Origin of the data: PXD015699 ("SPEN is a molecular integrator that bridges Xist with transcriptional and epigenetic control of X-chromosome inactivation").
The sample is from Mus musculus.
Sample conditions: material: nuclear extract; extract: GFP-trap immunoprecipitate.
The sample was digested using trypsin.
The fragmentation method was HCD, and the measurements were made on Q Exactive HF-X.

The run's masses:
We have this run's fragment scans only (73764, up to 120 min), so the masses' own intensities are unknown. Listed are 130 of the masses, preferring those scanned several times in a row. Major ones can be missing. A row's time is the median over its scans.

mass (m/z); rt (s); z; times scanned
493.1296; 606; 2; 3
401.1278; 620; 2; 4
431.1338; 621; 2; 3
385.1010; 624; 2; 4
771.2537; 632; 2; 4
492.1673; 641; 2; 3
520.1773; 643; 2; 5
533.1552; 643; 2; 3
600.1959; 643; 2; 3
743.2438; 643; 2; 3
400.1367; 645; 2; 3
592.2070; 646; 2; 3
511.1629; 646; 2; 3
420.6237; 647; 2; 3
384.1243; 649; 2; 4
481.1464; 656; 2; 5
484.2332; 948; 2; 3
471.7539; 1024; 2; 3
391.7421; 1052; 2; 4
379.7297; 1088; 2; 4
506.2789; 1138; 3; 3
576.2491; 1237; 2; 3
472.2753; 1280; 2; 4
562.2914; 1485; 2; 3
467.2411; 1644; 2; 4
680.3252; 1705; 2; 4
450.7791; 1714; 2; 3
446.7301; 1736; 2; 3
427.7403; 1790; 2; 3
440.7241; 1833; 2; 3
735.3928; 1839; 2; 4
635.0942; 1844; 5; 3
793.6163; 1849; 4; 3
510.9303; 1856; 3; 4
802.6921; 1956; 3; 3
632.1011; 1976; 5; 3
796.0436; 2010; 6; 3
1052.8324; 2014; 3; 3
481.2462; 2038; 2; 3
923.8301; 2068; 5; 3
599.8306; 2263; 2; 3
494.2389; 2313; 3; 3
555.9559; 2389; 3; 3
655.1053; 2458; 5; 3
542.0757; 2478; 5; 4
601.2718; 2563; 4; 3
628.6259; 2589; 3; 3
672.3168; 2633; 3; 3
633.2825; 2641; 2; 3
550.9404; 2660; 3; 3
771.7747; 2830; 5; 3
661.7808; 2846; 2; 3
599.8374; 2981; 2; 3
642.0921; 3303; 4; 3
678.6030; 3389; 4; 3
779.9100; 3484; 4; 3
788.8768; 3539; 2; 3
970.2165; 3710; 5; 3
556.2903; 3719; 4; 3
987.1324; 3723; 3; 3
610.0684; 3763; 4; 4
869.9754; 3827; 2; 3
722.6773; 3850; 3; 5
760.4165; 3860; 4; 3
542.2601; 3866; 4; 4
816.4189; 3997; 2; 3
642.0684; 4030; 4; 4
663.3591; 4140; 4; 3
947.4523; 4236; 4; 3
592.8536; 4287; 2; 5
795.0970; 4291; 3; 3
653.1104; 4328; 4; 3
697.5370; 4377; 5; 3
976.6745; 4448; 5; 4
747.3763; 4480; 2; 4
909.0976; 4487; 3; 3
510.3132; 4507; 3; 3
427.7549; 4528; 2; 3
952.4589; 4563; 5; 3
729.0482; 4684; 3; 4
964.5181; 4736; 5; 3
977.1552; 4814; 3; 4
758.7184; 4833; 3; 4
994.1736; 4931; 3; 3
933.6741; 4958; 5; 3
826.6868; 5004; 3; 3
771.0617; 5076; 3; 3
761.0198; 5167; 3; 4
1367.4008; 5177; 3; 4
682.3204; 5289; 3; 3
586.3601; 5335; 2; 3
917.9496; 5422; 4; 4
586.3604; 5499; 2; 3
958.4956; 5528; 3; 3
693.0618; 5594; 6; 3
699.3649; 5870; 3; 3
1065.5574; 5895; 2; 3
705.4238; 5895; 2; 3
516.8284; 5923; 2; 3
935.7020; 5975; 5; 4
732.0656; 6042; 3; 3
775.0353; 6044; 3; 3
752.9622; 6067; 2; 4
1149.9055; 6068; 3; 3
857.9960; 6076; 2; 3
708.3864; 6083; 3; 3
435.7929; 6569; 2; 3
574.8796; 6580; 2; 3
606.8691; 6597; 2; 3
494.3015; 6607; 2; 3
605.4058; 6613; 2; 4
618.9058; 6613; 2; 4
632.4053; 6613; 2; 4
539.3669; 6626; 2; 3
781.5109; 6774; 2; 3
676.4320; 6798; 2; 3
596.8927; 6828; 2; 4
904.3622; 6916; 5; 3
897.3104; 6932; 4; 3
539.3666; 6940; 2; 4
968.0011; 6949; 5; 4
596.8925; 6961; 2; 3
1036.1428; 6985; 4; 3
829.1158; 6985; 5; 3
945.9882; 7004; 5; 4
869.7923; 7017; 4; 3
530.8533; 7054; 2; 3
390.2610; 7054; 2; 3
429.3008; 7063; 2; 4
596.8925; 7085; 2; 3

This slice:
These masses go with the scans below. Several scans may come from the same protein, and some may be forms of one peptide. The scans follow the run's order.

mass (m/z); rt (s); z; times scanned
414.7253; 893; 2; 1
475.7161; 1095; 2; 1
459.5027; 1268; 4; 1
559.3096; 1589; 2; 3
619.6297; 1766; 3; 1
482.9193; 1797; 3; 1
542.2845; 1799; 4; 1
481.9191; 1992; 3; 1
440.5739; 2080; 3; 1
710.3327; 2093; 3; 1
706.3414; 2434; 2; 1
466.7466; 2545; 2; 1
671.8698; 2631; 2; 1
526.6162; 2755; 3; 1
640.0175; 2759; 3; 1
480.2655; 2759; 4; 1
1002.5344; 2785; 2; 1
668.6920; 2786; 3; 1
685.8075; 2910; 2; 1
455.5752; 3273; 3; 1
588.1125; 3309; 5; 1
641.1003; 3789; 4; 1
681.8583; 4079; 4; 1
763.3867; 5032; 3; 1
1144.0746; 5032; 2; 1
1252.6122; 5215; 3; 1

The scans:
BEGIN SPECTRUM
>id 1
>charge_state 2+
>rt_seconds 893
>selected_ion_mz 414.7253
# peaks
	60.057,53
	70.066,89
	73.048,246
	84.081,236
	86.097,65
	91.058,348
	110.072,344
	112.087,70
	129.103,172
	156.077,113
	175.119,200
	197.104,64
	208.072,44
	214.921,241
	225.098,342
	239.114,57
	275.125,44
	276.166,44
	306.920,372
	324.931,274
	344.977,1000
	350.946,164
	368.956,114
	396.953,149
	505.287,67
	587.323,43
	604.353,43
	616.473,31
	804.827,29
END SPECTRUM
Peptide matches: {"SHVSSRR": "95%"}
From: Serine/arginine repetitive matrix protein 2 (Srrm2, Q8BTI8)
Marked peaks: {"175.12": "y1", "505.29": "y4", "604.35": "y5", "225.10": "b2", "587.32": "y5-NH3", "197.10": "a2", "110.07": "imm. H", "112.09": "imm. R-NH3"}

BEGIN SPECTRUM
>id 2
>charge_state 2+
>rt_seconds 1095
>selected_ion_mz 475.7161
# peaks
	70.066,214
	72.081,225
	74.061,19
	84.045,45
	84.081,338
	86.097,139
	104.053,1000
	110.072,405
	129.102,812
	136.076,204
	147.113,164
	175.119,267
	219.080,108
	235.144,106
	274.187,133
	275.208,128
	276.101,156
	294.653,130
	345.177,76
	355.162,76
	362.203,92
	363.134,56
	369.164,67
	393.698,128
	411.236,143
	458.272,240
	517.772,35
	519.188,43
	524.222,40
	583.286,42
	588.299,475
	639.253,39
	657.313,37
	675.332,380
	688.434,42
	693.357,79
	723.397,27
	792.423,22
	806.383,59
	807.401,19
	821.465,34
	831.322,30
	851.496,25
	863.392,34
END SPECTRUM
Peptide matches: {"SGMSPEQSK": "99%"}
From: Serine/arginine repetitive matrix protein 2 (Srrm2, Q8BTI8)
Marked peaks: {"147.11": "y1", "362.20": "y3", "588.30": "y5", "294.65": "y5 2+", "675.33": "y6", "863.39": "y8", "276.10": "b3", "363.13": "b4", "129.10": "y1-H2O", "345.18": "y3-NH3", "657.31": "y6-H2O", "219.08": "int(MS)", "355.16": "int(PEQ)", "70.07": "imm. P", "84.05": "imm. E-H2O", "84.08": "imm. K-NH3", "104.05": "imm. M"}

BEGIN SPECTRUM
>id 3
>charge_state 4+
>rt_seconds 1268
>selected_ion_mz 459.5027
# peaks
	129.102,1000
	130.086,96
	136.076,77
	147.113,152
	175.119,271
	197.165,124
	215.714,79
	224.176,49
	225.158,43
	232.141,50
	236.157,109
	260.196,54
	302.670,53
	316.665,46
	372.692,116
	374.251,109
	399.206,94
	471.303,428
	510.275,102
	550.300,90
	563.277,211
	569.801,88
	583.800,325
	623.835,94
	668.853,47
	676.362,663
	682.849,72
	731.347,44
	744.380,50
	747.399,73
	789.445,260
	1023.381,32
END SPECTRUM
Peptide matches: {"EAIREGRPQEPTPAKR": "90%"}
From: Serine/arginine repetitive matrix protein 2 (Srrm2, Q8BTI8)
Marked peaks: {"175.12": "y1", "374.25": "y3", "471.30": "y4", "236.16": "y4 2+", "583.80": "b10 2+", "682.85": "b12 2+", "510.28": "b9-H2O 2+"}

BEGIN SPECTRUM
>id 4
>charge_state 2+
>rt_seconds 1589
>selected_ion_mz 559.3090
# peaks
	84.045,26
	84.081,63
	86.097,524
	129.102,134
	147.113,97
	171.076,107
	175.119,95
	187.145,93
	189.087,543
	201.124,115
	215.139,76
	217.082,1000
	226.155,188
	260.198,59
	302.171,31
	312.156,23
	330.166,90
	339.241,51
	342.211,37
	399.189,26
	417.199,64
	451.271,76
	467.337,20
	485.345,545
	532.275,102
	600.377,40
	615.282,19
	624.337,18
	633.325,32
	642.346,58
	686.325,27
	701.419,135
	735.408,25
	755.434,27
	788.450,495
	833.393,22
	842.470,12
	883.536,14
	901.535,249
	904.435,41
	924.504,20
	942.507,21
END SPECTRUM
Peptide matches: {"SEISTDPKLK": "99%"}
From: Serine/arginine repetitive matrix protein 2 (Srrm2, Q8BTI8)
Marked peaks: {"147.11": "y1", "260.20": "y2", "485.35": "y4", "600.38": "y5", "701.42": "y6", "788.45": "y7", "901.54": "y8", "451.27": "y8 2+", "217.08": "b2", "330.17": "b3", "417.20": "b4", "129.10": "y1-H2O", "467.34": "y4-H2O", "342.21": "y6-H2O 2+", "312.16": "b3-H2O", "399.19": "b4-H2O", "189.09": "a2", "302.17": "a3", "201.12": "int(IS)", "226.16": "int(PK)", "339.24": "int(PKL)", "84.05": "imm. E-H2O", "84.08": "imm. K-NH3", "86.10": "imm. L/I"}

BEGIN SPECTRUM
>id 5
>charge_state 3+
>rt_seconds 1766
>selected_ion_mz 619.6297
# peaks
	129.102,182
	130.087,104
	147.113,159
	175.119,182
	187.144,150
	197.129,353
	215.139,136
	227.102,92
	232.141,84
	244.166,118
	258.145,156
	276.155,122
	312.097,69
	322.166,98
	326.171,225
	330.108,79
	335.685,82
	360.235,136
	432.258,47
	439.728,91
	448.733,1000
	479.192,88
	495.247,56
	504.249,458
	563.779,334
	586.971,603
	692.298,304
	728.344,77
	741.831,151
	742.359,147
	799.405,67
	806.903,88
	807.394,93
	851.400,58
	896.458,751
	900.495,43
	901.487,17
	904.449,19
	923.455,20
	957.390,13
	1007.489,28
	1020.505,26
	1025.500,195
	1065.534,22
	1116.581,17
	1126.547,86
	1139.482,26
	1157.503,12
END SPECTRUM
Peptide matches: {"SSRRSS[+79.9663]SELSPEVVEK": "25%", "SS[+79.9663]RRSSSELSPEVVEK": "25%", "SSRRS[+79.9663]SSELSPEVVEK": "25%", "S[+79.9663]SRRSSSELSPEVVEK": "15%"}
The site of the modification is ambiguous.
From: Serine/arginine repetitive matrix protein 2 (Srrm2, Q8BTI8)
Marked peaks (top candidate): {"147.11": "y1", "276.16": "y2", "900.50": "y8", "1116.58": "y10", "957.39": "b8", "479.19": "b8 2+", "1157.50": "b10", "692.30": "b12 2+", "741.83": "b13 2+", "129.10": "y1-H2O", "130.09": "y1-NH3", "258.15": "y2-H2O", "322.17": "b6-H3PO4 2+", "1139.48": "b10-H2O", "806.90": "b15-H3PO4 2+", "586.97": "prec-H3PO4 3+", "326.17": "int(PEV)"}

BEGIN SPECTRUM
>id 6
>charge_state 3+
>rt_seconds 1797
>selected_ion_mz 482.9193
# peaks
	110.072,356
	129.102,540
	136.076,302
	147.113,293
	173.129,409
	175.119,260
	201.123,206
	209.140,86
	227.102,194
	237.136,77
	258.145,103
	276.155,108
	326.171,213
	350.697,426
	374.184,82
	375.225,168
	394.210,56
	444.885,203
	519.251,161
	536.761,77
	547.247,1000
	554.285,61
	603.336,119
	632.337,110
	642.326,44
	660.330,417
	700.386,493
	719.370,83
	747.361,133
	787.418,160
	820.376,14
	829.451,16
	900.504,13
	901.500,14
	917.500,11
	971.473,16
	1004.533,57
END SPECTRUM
Peptide matches: {"RSSSELSPEVVEK": "99%"}
From: Serine/arginine repetitive matrix protein 2 (Srrm2, Q8BTI8)
Marked peaks: {"147.11": "y1", "276.16": "y2", "375.23": "y3", "603.34": "y5", "700.39": "y6", "350.70": "y6 2+", "787.42": "y7", "394.21": "y7 2+", "900.50": "y8", "547.25": "b5", "660.33": "b6", "747.36": "b7", "374.18": "b7 2+", "536.76": "b10 2+", "129.10": "y1-H2O", "258.15": "y2-H2O", "642.33": "b6-H2O", "519.25": "a5", "632.34": "a6", "719.37": "a7", "173.13": "int(LS-CO)", "201.12": "int(LS)", "227.10": "int(PE)", "326.17": "int(PEV)", "554.29": "int(PEVVE)", "901.50": "y8 isotope"}

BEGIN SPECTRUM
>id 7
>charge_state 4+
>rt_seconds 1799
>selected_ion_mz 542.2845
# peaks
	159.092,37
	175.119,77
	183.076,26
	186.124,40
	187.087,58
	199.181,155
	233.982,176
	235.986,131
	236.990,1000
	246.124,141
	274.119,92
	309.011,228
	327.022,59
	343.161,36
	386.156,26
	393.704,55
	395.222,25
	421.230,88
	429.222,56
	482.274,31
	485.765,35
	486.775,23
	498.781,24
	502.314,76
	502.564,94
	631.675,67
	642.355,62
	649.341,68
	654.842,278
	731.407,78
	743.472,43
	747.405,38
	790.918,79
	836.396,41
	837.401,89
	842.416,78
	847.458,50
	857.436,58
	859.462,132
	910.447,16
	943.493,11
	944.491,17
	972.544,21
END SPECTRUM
Peptide matches: {"SWAQLSGKPVGHEGGLRGSSR": "90%"}
From: Protein PRRC2B (Prrc2b, Q7TPM1)
Marked peaks: {"175.12": "y1", "395.22": "y8 2+", "654.84": "y13 2+", "747.41": "y15 2+", "790.92": "y16 2+", "847.46": "y17 2+", "631.68": "y19 3+", "274.12": "b2", "246.12": "a2", "159.09": "imm. W"}

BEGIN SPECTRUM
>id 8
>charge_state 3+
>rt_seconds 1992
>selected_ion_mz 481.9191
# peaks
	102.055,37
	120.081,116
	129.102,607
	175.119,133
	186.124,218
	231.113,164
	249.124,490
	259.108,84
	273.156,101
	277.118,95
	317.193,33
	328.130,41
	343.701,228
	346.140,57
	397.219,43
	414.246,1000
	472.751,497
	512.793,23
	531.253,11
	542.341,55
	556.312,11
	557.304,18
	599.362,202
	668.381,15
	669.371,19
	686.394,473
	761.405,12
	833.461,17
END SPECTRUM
Peptide matches: {"SSSASPELKDGLPR": "90%"}
From: Serine/arginine repetitive matrix protein 2 (Srrm2, Q8BTI8)
Marked peaks: {"175.12": "y1", "557.30": "y5", "512.79": "y9 2+", "556.31": "y10 2+", "668.38": "y6-NH3", "102.06": "imm. E"}

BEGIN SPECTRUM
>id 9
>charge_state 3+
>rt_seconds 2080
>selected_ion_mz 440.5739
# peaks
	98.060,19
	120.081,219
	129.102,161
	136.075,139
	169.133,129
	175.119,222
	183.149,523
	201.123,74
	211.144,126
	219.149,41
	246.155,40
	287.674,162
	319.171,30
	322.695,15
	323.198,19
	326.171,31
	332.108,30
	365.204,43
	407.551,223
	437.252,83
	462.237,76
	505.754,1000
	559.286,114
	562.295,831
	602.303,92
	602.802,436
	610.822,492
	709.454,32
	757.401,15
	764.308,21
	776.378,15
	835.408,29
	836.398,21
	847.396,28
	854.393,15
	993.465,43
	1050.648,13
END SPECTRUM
Peptide matches: {"VPLSAYDRVSGR": "99%"}
From: Serine/arginine repetitive matrix protein 2 (Srrm2, Q8BTI8)
Marked peaks: {"175.12": "y1", "319.17": "y3", "287.67": "y5 2+", "462.24": "y8 2+", "505.75": "y9 2+", "562.30": "y10 2+", "610.82": "y11 2+", "407.55": "y11 3+", "835.41": "y7-NH3", "993.47": "y9-NH3", "602.30": "y11-NH3 2+", "169.13": "a2", "183.15": "int(PL-CO)", "201.12": "int(LS)", "211.14": "int(PL)", "136.08": "imm. Y"}

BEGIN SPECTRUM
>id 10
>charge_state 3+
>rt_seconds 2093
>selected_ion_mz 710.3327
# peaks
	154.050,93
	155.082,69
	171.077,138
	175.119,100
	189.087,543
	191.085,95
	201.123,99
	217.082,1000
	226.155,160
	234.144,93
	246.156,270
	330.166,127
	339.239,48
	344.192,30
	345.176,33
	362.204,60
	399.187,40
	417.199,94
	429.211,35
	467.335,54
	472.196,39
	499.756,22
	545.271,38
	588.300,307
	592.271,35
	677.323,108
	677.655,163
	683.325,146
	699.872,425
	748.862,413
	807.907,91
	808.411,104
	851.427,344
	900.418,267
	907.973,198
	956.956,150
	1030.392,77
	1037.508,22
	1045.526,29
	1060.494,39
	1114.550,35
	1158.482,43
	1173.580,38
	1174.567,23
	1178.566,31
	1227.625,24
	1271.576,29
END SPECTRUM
Against scan 4, this peptide measures about 1011.37 Da heavier. Recurring here: scan 4's b2, b3 and b4. Shifted by that mass, divided by the ion's charge: scan 4's y1 to 1158.48 (y10 here), y2 to 1271.58 (y11 here), y8 2+ to 956.96 (y17 2+ here).
Peptide matches: {"SEISTDPKLKSGMS[+79.9663]PEQSK": "90%", "SEISTDPKLKS[+79.9663]GMSPEQSK": "10%"}
The site of the modification is ambiguous.
From: Serine/arginine repetitive matrix protein 2 (Srrm2, Q8BTI8)
Marked peaks (top candidate): {"234.14": "y2", "362.20": "y3", "588.30": "y5", "1030.39": "y9", "1158.48": "y10", "1271.58": "y11", "748.86": "y13 2+", "900.42": "y16 2+", "956.96": "y17 2+", "217.08": "b2", "330.17": "b3", "417.20": "b4", "344.19": "y3-H2O", "345.18": "y3-NH3", "699.87": "y13-H3PO4 2+", "807.91": "y15-H3PO4 2+", "851.43": "y16-H3PO4 2+", "907.97": "y17-H3PO4 2+", "399.19": "b4-H2O", "189.09": "a2", "201.12": "int(IS)", "226.16": "int(PK)", "339.24": "int(PKL)", "467.34": "int(PKLK)", "808.41": "y15-H3PO4 2+ isotope"}

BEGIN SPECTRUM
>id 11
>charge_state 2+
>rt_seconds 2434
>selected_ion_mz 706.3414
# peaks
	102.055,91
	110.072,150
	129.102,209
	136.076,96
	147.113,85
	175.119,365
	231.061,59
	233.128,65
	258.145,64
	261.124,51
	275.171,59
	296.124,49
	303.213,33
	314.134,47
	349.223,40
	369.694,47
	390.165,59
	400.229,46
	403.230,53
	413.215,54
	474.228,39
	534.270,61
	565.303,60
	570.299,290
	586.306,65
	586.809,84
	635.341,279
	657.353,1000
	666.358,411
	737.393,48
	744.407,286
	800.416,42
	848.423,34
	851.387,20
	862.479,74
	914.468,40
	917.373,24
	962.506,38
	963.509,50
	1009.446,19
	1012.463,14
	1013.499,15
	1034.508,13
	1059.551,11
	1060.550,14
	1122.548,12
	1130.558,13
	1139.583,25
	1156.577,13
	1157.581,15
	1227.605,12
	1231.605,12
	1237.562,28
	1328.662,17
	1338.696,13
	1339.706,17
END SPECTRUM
Peptide matches: {"VSGRTS[+79.9663]PLMLDR": "90%", "VSGRT[+79.9663]SPLMLDR": "5%"}
The site of the modification is ambiguous.
From: Serine/arginine repetitive matrix protein 2 (Srrm2, Q8BTI8)
Marked peaks (top candidate): {"175.12": "y1", "403.23": "y3", "534.27": "y4", "744.41": "y6", "1012.46": "y8", "400.23": "b4", "1009.45": "b9", "1122.55": "b10", "1237.56": "b11", "914.47": "y8-H3PO4", "570.30": "b6-H3PO4", "1139.58": "b11-H3PO4", "657.35": "prec-H3PO4 2+"}

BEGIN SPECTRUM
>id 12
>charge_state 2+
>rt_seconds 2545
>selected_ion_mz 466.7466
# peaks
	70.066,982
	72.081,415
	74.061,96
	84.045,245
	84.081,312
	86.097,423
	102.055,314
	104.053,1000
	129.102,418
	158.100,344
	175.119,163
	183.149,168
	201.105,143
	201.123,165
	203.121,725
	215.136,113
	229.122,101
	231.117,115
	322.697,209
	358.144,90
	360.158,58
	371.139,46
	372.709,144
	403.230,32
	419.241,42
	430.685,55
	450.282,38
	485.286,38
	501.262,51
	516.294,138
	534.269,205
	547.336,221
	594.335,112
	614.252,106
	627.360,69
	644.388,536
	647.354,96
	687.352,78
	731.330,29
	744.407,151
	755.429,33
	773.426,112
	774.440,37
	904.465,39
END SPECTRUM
Relative to scan 11, the neutral mass is about 479.19 Da lighter. Recurring here: that scan's y1, y3, y4 and y6.
Peptide matches: {"TSPLMLDR": "99%"}
From: Serine/arginine repetitive matrix protein 2 (Srrm2, Q8BTI8)
Marked peaks: {"175.12": "y1", "403.23": "y3", "534.27": "y4", "647.35": "y5", "744.41": "y6", "372.71": "y6 2+", "74.06": "a1", "70.07": "imm. P", "86.10": "imm. L/I", "104.05": "imm. M"}
Likely interfering peptide: MVEMQKDPMEPPRFK, charge 4, m/z 466.48; its peaks: b2 231.12, b3 360.16, y3 450.28, y4 547.34, y5 644.39, y6 773.43, y7 904.47

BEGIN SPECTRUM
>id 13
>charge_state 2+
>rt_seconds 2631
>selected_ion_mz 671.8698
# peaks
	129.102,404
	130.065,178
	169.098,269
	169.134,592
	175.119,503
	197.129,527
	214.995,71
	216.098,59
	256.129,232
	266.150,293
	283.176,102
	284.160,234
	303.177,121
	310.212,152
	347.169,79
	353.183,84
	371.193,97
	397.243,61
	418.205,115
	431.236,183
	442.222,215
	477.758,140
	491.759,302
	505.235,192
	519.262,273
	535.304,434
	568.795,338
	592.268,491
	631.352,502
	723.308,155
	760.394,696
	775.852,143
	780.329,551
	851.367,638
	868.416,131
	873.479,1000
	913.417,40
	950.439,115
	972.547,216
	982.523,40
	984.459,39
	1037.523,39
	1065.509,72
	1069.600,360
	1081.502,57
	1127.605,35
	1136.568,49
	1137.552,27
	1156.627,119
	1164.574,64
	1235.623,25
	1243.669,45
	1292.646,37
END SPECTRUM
Peptide matches: {"VSSPVLETVQQR": "99%"}
From: Serine/arginine repetitive matrix protein 2 (Srrm2, Q8BTI8)
Marked peaks: {"175.12": "y1", "303.18": "y2", "431.24": "y3", "631.35": "y5", "760.39": "y6", "873.48": "y7", "972.55": "y8", "1069.60": "y9", "535.30": "y9 2+", "1156.63": "y10", "1243.67": "y11", "371.19": "b4", "169.10": "b2-H2O", "256.13": "b3-H2O", "353.18": "b4-H2O", "169.13": "int(PV-CO)", "197.13": "int(PV)", "266.15": "int(SPV-H2O)", "284.16": "int(SPV)", "310.21": "int(PVL)", "397.24": "int(SPVL)"}

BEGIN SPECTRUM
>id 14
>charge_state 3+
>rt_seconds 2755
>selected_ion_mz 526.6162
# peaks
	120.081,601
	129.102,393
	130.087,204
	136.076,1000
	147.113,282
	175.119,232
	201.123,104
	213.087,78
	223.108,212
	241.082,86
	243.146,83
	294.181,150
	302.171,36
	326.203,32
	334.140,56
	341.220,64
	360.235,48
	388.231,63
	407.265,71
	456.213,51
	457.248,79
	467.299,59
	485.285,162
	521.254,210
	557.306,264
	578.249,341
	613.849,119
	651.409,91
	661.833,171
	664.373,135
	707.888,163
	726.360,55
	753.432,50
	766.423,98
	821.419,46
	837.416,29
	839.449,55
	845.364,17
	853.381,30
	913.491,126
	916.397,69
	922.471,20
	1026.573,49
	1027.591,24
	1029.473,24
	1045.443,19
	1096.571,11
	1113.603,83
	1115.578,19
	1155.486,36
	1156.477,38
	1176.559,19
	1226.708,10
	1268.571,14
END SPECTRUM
Peptide matches: {"YSTLSLFDKYKGR": "99%"}
From: Protein PRRC2B (Prrc2b, Q7TPM1)
Marked peaks: {"175.12": "y1", "360.24": "y3", "326.20": "y5 2+", "766.42": "y6", "913.49": "y7", "457.25": "y7 2+", "1026.57": "y8", "1113.60": "y9", "557.31": "y9 2+", "613.85": "y10 2+", "664.37": "y11 2+", "707.89": "y12 2+", "1096.57": "y9-NH3", "334.14": "b3-H2O", "223.11": "a2", "201.12": "int(LS)", "302.17": "int(STL)", "120.08": "imm. F", "136.08": "imm. Y"}

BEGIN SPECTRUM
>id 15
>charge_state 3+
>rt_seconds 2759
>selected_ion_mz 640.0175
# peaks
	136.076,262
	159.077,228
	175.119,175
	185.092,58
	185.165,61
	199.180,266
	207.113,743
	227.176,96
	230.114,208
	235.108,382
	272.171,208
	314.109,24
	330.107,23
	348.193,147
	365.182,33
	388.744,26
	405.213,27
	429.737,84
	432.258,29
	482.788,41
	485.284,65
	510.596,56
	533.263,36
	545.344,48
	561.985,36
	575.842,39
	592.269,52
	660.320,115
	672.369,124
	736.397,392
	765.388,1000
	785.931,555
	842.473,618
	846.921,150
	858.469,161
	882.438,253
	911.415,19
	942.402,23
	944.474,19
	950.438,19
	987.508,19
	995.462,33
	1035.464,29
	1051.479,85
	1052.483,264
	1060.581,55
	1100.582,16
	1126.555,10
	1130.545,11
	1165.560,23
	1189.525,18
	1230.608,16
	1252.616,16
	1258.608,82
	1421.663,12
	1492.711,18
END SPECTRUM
Peptide matches: {"SFLVQSRLEPSELKER": "99%"}
From: Serine/arginine repetitive matrix protein 2 (Srrm2, Q8BTI8)
Marked peaks: {"175.12": "y1", "432.26": "y3", "545.34": "y4", "858.47": "y7", "429.74": "y7 2+", "987.51": "y8", "672.37": "y11 2+", "736.40": "y12 2+", "785.93": "y13 2+", "842.47": "y14 2+", "561.99": "y14 3+", "235.11": "b2", "348.19": "b3", "1060.58": "b9", "207.11": "a2", "185.09": "int(PS)", "485.28": "int(QSRL)"}

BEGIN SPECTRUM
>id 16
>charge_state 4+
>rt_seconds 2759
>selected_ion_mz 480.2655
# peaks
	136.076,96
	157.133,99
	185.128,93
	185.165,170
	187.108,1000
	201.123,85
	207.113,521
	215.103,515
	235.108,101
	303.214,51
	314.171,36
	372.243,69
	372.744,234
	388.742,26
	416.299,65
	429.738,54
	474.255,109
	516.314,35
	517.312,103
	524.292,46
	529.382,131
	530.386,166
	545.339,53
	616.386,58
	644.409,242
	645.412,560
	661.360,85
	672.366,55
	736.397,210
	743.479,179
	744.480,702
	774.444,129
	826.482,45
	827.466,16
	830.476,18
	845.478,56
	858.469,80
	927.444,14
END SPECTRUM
The same neutral mass as scan 15, in a different charge state and at about the same time. The peaks in common include scan 15's b2, y4, y7, y7 2+, y11 2+ and y12 2+.
Peptide matches: {"SFLVQSRLEPSELKER": "90%"}
From: Serine/arginine repetitive matrix protein 2 (Srrm2, Q8BTI8)
Marked peaks: {"545.34": "y4", "858.47": "y7", "429.74": "y7 2+", "672.37": "y11 2+", "736.40": "y12 2+", "524.29": "y13 3+", "235.11": "b2", "207.11": "a2"}
Likely interfering peptide: DVVDLIRK, charge 2, m/z 479.29; its peaks: b2 215.10, y2 303.21, b3 314.17, y3 416.30, y4 529.38, y5 644.41, y6 743.48

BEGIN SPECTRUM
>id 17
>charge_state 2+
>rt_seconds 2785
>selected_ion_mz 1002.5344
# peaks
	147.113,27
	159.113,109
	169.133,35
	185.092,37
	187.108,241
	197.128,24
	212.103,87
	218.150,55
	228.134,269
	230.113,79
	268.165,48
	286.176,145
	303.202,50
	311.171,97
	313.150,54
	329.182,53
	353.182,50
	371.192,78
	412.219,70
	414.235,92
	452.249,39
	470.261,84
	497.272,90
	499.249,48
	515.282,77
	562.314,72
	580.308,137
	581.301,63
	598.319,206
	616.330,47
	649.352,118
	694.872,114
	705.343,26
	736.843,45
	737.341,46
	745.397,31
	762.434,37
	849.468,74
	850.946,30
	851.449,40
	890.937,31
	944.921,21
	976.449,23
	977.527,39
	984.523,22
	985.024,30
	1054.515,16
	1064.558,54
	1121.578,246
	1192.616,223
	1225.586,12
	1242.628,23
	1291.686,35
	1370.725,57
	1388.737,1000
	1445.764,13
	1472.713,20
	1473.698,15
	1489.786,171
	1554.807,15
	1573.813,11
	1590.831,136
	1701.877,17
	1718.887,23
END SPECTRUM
Peptide matches: {"SVVQTTPVAGSQSLSSGTVAK": "99%"}
From: Serine/arginine repetitive matrix protein 2 (Srrm2, Q8BTI8)
Marked peaks: {"147.11": "y1", "218.15": "y2", "562.31": "y6", "649.35": "y7", "762.43": "y8", "849.47": "y9", "977.53": "y10", "1064.56": "y11", "1121.58": "y12", "1192.62": "y13", "1291.69": "y14", "1388.74": "y15", "694.87": "y15 2+", "1489.79": "y16", "745.40": "y16 2+", "1590.83": "y17", "1718.89": "y18", "187.11": "b2", "286.18": "b3", "414.24": "b4", "515.28": "b5", "616.33": "b6", "1242.63": "b13", "1370.73": "y15-H2O", "1573.81": "y17-NH3", "1701.88": "y18-NH3", "850.95": "y18-H2O 2+", "268.17": "b3-H2O", "497.27": "b5-H2O", "598.32": "b6-H2O", "159.11": "a2", "169.13": "int(PV-CO)", "197.13": "int(PV)", "212.10": "int(QT-H2O)", "228.13": "int(VQ)", "230.11": "int(QT)", "311.17": "int(VQT-H2O)", "329.18": "int(VQT)", "412.22": "int(PVAGS)", "851.45": "y18-H2O 2+ isotope"}

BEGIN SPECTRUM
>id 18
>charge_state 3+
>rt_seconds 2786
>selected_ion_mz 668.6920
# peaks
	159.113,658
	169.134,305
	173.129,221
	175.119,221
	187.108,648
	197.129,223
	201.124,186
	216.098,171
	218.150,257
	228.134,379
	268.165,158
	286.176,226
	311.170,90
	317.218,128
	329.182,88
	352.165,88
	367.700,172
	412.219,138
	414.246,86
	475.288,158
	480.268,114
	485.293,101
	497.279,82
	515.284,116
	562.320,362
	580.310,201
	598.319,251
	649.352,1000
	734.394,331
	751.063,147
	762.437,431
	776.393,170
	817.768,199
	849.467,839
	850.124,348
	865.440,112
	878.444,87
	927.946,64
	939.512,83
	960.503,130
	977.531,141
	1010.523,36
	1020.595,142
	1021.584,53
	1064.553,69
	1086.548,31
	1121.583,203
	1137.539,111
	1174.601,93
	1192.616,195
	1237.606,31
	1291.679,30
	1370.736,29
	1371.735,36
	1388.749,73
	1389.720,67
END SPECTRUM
Same neutral mass as scan 17, at another charge and at about the same time. Recurring here: scan 17's y8, y9, y10, y11, y12, y13, y14 and y15.
Peptide matches: {"SVVQTTPVAGSQSLSSGTVAK": "99%"}
From: Serine/arginine repetitive matrix protein 2 (Srrm2, Q8BTI8)
Marked peaks: {"218.15": "y2", "317.22": "y3", "159.11": "y3 2+", "475.29": "y5", "562.32": "y6", "649.35": "y7", "762.44": "y8", "849.47": "y9", "977.53": "y10", "1064.55": "y11", "1121.58": "y12", "1192.62": "y13", "1291.68": "y14", "1388.75": "y15", "187.11": "b2", "286.18": "b3", "515.28": "b5", "201.12": "y2-NH3", "960.50": "y10-NH3", "1174.60": "y13-H2O", "1370.74": "y15-H2O", "268.17": "b3-H2O", "598.32": "b6-H2O", "1010.52": "b11-NH3", "169.13": "int(PV-CO)", "197.13": "int(PV)", "216.10": "int(SQ)", "228.13": "int(VQ)", "311.17": "int(VQT-H2O)", "329.18": "int(VQT)", "412.22": "int(PVAGS)", "1371.74": "y15-H2O isotope"}
Likely interfering peptide: FGFVDAQKEDMPPEHVR, charge 3, m/z 667.99; its peaks: y1 175.12, b3 352.17, y6 734.39, y7 865.44, y10 1237.61

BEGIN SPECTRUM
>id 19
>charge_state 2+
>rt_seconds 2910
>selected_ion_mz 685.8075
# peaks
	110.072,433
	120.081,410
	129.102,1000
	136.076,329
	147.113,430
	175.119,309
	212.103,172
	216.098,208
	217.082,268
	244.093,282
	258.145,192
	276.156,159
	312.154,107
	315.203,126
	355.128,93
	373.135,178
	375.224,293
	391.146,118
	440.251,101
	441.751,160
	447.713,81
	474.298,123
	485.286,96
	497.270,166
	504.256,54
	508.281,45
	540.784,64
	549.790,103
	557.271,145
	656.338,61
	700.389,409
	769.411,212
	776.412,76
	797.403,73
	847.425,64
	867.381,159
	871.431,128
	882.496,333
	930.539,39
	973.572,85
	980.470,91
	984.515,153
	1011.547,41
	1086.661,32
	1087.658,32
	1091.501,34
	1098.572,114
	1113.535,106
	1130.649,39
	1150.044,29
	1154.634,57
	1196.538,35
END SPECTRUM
Against scan 6, the neutral mass is about 76.14 Da lighter. Recurring here: scan 6's y1, y2, y3 and y6.
Peptide matches: {"SSSELS[+79.9663]PEVVEK": "99%"}
From: Serine/arginine repetitive matrix protein 2 (Srrm2, Q8BTI8)
Marked peaks: {"147.11": "y1", "276.16": "y2", "375.22": "y3", "474.30": "y4", "700.39": "y6", "867.38": "y7", "980.47": "y8", "1196.54": "y10", "391.15": "b4", "129.10": "y1-H2O", "258.15": "y2-H2O", "769.41": "y7-H3PO4", "882.50": "y8-H3PO4", "441.75": "y8-H3PO4 2+", "1011.55": "y9-H3PO4", "1091.50": "y9-H2O", "1098.57": "y10-H3PO4", "549.79": "y10-H3PO4 2+", "244.09": "b3-H2O", "373.14": "b4-H2O", "217.08": "int(SE)"}

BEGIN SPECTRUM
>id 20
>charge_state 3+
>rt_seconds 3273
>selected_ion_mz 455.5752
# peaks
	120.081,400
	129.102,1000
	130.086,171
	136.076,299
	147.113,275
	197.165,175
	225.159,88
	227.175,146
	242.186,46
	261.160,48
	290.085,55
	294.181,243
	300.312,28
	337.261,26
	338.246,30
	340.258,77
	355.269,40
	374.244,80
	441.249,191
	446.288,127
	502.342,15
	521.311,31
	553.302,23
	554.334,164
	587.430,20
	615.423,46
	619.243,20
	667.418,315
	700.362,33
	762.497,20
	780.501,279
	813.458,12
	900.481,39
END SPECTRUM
Against scan 14, this peptide measures about 213.12 Da lighter. Moved by the same mass: scan 14's y3 to 147.11 (y1 here), y6 to 553.30 (y4 here), y7 to 700.36 (y5 here), y8 to 813.46 (y6 here), y9 to 900.48 (y7 here).
Peptide matches: {"YSTLSLFDKYK": "99%"}
From: Protein PRRC2B (Prrc2b, Q7TPM1)
Marked peaks: {"147.11": "y1", "553.30": "y4", "700.36": "y5", "813.46": "y6", "900.48": "y7", "129.10": "y1-H2O", "130.09": "y1-NH3", "120.08": "imm. F", "136.08": "imm. Y"}
Likely interfering peptide: KLILFFK, charge 2, m/z 454.80; its peaks: b2 242.19, y2 294.18, b3 355.27, y3 441.25, y4 554.33, b5 615.42, y5 667.42, y6 780.50

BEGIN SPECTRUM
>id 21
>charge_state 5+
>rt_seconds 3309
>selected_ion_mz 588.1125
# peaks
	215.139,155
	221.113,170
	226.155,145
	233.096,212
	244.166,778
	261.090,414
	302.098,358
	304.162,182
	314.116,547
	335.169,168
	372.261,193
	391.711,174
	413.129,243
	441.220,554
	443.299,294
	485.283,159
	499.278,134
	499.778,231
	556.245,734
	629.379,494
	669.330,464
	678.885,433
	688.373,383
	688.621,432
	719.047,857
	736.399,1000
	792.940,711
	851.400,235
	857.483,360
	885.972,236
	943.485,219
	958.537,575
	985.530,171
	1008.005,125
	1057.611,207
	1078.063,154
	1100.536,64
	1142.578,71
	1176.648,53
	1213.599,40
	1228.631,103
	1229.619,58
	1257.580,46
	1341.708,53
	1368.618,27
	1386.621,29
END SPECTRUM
Peptide matches: {"GEEELRHLEAALVKRPNPDILDHER": "90%"}
From: Serine/arginine repetitive matrix protein 2 (Srrm2, Q8BTI8)
Marked peaks: {"304.16": "y2", "441.22": "y3", "221.11": "y3 2+", "556.25": "y4", "669.33": "y5", "335.17": "y5 2+", "391.71": "y6 2+", "851.40": "b7", "1078.06": "b19 2+", "719.05": "b19 3+"}
Likely interfering peptide: EAMEDGEIDGNKVTLDWAKPK, charge 4, m/z 587.29; its peaks: y2 244.17, y3 372.26, y4 443.30, y5 629.38, y7 857.48, y8 958.54

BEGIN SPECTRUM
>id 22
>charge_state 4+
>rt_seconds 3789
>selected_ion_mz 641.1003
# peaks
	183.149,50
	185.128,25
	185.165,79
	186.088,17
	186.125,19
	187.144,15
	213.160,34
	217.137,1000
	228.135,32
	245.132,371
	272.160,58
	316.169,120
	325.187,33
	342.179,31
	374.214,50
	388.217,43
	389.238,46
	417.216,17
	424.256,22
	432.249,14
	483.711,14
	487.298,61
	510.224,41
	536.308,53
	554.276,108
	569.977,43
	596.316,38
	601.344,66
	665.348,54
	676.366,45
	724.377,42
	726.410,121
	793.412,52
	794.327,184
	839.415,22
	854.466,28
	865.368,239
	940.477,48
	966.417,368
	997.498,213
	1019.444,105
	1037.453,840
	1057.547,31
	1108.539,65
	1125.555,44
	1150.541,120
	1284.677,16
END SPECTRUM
Peptide matches: {"TAVAPSAVNLADPRTPAASAVNLAGAR": "60%"}
From: Serine/arginine repetitive matrix protein 2 (Srrm2, Q8BTI8), if the peptide is right
Marked peaks: {"374.21": "y4", "487.30": "y5", "601.34": "y6", "726.41": "y15 2+", "272.16": "b3", "325.19": "b4-H2O", "793.41": "b9-H2O", "724.38": "b15-NH3 2+", "854.47": "prec 3+"}
Likely interfering peptide: GVQGFQEFLEK, charge 2, m/z 641.33; its peaks: b4 342.18, y3 389.24, y4 536.31, y5 665.35, y7 940.48, y8 997.50, y9 1125.56

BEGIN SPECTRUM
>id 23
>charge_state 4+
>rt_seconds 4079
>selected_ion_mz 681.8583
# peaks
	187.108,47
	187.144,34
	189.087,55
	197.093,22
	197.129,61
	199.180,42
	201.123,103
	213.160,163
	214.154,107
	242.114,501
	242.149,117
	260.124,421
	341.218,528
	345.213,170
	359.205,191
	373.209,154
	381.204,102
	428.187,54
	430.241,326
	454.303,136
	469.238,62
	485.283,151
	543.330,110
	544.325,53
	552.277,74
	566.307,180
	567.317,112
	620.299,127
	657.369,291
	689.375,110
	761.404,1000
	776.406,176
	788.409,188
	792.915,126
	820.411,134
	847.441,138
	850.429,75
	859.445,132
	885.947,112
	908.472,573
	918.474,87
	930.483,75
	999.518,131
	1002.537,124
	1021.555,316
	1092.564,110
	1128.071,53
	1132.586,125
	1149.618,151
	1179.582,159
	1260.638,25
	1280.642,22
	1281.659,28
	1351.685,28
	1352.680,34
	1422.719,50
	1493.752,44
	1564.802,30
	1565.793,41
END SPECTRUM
Peptide matches: {"TSAIPASVNLADSRTPAAAAAMNLASPR": "99%"}
From: Serine/arginine repetitive matrix protein 2 (Srrm2, Q8BTI8)
Marked peaks: {"359.21": "y3", "430.24": "y4", "543.33": "y5", "657.37": "y6", "788.41": "y7", "859.45": "y8", "930.48": "y9", "792.92": "y16 2+", "850.43": "y17 2+", "885.95": "y18 2+", "999.52": "y20 2+", "1092.56": "y22 2+", "1128.07": "y23 2+", "189.09": "b2", "260.12": "b3", "373.21": "b4", "242.11": "b3-H2O", "1564.80": "b16-NH3", "345.21": "a4", "469.24": "int(PASVN)", "1565.79": "b16-NH3 isotope"}
Likely interfering peptide: LVQLFPSDTTLK, charge 2, m/z 681.39; its peaks: b2 213.16, b3 341.22, b4 454.30, y7 761.40, y8 908.47, y9 1021.56, y10 1149.62

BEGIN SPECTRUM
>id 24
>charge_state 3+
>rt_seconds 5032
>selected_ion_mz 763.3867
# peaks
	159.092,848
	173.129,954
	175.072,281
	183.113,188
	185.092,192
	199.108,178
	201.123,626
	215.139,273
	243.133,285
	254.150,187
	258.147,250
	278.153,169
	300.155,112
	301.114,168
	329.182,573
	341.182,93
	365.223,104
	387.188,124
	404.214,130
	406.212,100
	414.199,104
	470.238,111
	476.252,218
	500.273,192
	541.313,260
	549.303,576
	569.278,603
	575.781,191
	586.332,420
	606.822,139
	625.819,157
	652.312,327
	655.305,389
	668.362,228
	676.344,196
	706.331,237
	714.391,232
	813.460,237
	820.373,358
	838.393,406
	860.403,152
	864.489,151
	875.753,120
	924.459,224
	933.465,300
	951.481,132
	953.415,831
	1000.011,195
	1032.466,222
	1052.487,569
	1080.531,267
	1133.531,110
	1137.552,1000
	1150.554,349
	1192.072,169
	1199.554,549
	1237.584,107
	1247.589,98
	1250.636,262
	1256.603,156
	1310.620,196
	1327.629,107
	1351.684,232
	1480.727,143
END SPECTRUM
Peptide matches: {"VTALDPAPVWSPEGYMALQNK as its M+1 isotope": "90%"}
From: Protein PRRC2B (Prrc2b, Q7TPM1)
Marked peaks: {"924.46": "y8", "1150.55": "y10", "575.78": "y10 2+", "1237.58": "y11", "201.12": "b2", "500.27": "b5", "668.36": "b7", "864.49": "b9", "1133.53": "y10-NH3", "183.11": "b2-H2O", "254.15": "b3-H2O", "173.13": "a2", "300.16": "int(ALD)", "470.24": "int(PVWS)", "159.09": "imm. W"}

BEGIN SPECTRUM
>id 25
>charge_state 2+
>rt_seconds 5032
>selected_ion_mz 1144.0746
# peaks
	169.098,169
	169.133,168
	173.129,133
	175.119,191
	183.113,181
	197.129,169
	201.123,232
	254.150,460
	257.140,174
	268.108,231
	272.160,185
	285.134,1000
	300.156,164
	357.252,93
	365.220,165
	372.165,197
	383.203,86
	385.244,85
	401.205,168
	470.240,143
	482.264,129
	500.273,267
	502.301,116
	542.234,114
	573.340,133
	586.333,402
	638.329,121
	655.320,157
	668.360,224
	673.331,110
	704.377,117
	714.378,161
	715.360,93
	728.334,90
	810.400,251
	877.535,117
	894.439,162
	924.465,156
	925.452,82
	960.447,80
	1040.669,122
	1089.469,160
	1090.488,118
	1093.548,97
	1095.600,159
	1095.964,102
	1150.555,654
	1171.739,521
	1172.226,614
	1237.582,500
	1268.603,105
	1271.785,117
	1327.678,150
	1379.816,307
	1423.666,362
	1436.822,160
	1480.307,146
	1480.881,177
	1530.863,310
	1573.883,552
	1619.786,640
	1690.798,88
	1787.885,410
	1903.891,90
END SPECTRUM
Peptide matches: {"VTALDPAPVWSPEGYMALQNK": "99%"}
From: Protein PRRC2B (Prrc2b, Q7TPM1)
Marked peaks: {"502.30": "y4", "573.34": "y5", "704.38": "y6", "924.47": "y8", "1150.56": "y10", "1237.58": "y11", "1423.67": "y12", "1619.79": "y14", "810.40": "y14 2+", "1690.80": "y15", "1787.89": "y16", "894.44": "y16 2+", "201.12": "b2", "272.16": "b3", "385.24": "b4", "500.27": "b5", "668.36": "b7", "183.11": "b2-H2O", "254.15": "b3-H2O", "482.26": "b5-H2O", "173.13": "a2", "357.25": "a4", "300.16": "int(ALD)", "365.22": "int(PAPV)", "401.21": "int(TALD)", "470.24": "int(PVWS)", "638.33": "int(PAPVWS)"}

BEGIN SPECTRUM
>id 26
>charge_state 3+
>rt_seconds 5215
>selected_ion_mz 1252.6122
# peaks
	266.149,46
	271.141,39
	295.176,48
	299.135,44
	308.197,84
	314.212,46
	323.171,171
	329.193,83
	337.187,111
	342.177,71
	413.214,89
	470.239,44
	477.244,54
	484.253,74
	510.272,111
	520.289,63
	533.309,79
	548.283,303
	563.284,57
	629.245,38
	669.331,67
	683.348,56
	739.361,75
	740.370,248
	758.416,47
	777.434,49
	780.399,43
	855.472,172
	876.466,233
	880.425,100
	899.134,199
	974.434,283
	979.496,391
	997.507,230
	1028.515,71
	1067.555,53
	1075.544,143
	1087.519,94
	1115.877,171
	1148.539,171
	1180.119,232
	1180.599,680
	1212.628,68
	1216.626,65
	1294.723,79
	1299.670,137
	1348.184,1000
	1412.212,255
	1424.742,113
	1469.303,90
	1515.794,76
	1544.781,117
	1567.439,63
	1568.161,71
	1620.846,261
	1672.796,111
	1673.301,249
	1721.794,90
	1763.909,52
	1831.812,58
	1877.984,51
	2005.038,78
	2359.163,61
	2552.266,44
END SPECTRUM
Peptide matches: {"SLLPNSSQDELMEVEKSEQPLSQVLPSLS[+79.9663]PEHK": "45%", "SLLPNSSQDELMEVEKSEQPLSQVLPS[+79.9663]LSPEHK": "10%"}
The site of the modification is ambiguous.
From: Serine/arginine repetitive matrix protein 2 (Srrm2, Q8BTI8), if the peptide is right
Marked peaks (top candidate): {"413.21": "y3", "510.27": "y4", "974.43": "y8", "1087.52": "y9", "1673.30": "y29 2+", "1721.79": "y30 2+", "314.21": "b3", "1672.80": "b15", "876.47": "y8-H3PO4", "2552.27": "b23-H2O"}

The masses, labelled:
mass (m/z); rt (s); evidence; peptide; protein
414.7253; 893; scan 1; SHVSSRR; Srrm2
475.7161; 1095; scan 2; SGMSPEQSK; Srrm2
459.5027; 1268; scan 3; EAIREGRPQEPTPAKR; Srrm2
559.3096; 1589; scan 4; SEISTDPKLK; Srrm2
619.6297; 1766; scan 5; SSRRSS[+79.9663]SELSPEVVEK (site uncertain); Srrm2
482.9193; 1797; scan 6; RSSSELSPEVVEK; Srrm2
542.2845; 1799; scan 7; SWAQLSGKPVGHEGGLRGSSR; Prrc2b
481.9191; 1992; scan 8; SSSASPELKDGLPR; Srrm2
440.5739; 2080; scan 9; VPLSAYDRVSGR; Srrm2
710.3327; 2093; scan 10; SEISTDPKLKSGMS[+79.9663]PEQSK (site uncertain); Srrm2
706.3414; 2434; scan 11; VSGRTS[+79.9663]PLMLDR (site uncertain); Srrm2
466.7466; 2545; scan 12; TSPLMLDR; Srrm2
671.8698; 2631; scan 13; VSSPVLETVQQR; Srrm2
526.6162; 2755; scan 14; YSTLSLFDKYKGR; Prrc2b
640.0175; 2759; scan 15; SFLVQSRLEPSELKER; Srrm2
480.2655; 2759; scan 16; SFLVQSRLEPSELKER; Srrm2
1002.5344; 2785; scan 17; SVVQTTPVAGSQSLSSGTVAK; Srrm2
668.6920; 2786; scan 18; SVVQTTPVAGSQSLSSGTVAK; Srrm2
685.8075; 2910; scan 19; SSSELS[+79.9663]PEVVEK; Srrm2
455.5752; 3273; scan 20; YSTLSLFDKYK; Prrc2b
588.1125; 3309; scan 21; GEEELRHLEAALVKRPNPDILDHER; Srrm2
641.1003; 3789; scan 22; TAVAPSAVNLADPRTPAASAVNLAGAR (uncertain); Srrm2, if the peptide is right
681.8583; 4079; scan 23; TSAIPASVNLADSRTPAAAAAMNLASPR; Srrm2
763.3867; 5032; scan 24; VTALDPAPVWSPEGYMALQNK as its M+1 isotope; Prrc2b
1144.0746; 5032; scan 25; VTALDPAPVWSPEGYMALQNK; Prrc2b
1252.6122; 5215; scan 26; SLLPNSSQDELMEVEKSEQPLSQVLPSLS[+79.9663]PEHK (only a guess); Srrm2, if the peptide is right

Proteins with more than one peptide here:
- Scans 1, 2, 3, 4, 5, 6, 8, 9, 10, 11, 12, 13, 15, 16, 17, 18, 19, 21 and 23: 17 peptides of Serine/arginine repetitive matrix protein 2 (Srrm2, Q8BTI8). These scans cover residues 38-62, 750-756, 1084-1102, 1117-1132, 1334-1349, 1358-1369, 1376-1389, 2199-2226, 2338-2357, 2416-2436 and 2542-2557 of its 2703 residues. Scans 22 and 26 may belong here too.
- Scans 7, 14, 20, 24 and 25: 4 peptides of Protein PRRC2B (Prrc2b, Q7TPM1). These scans cover residues 18-30, 143-163 and 752-772 of its 1486 residues.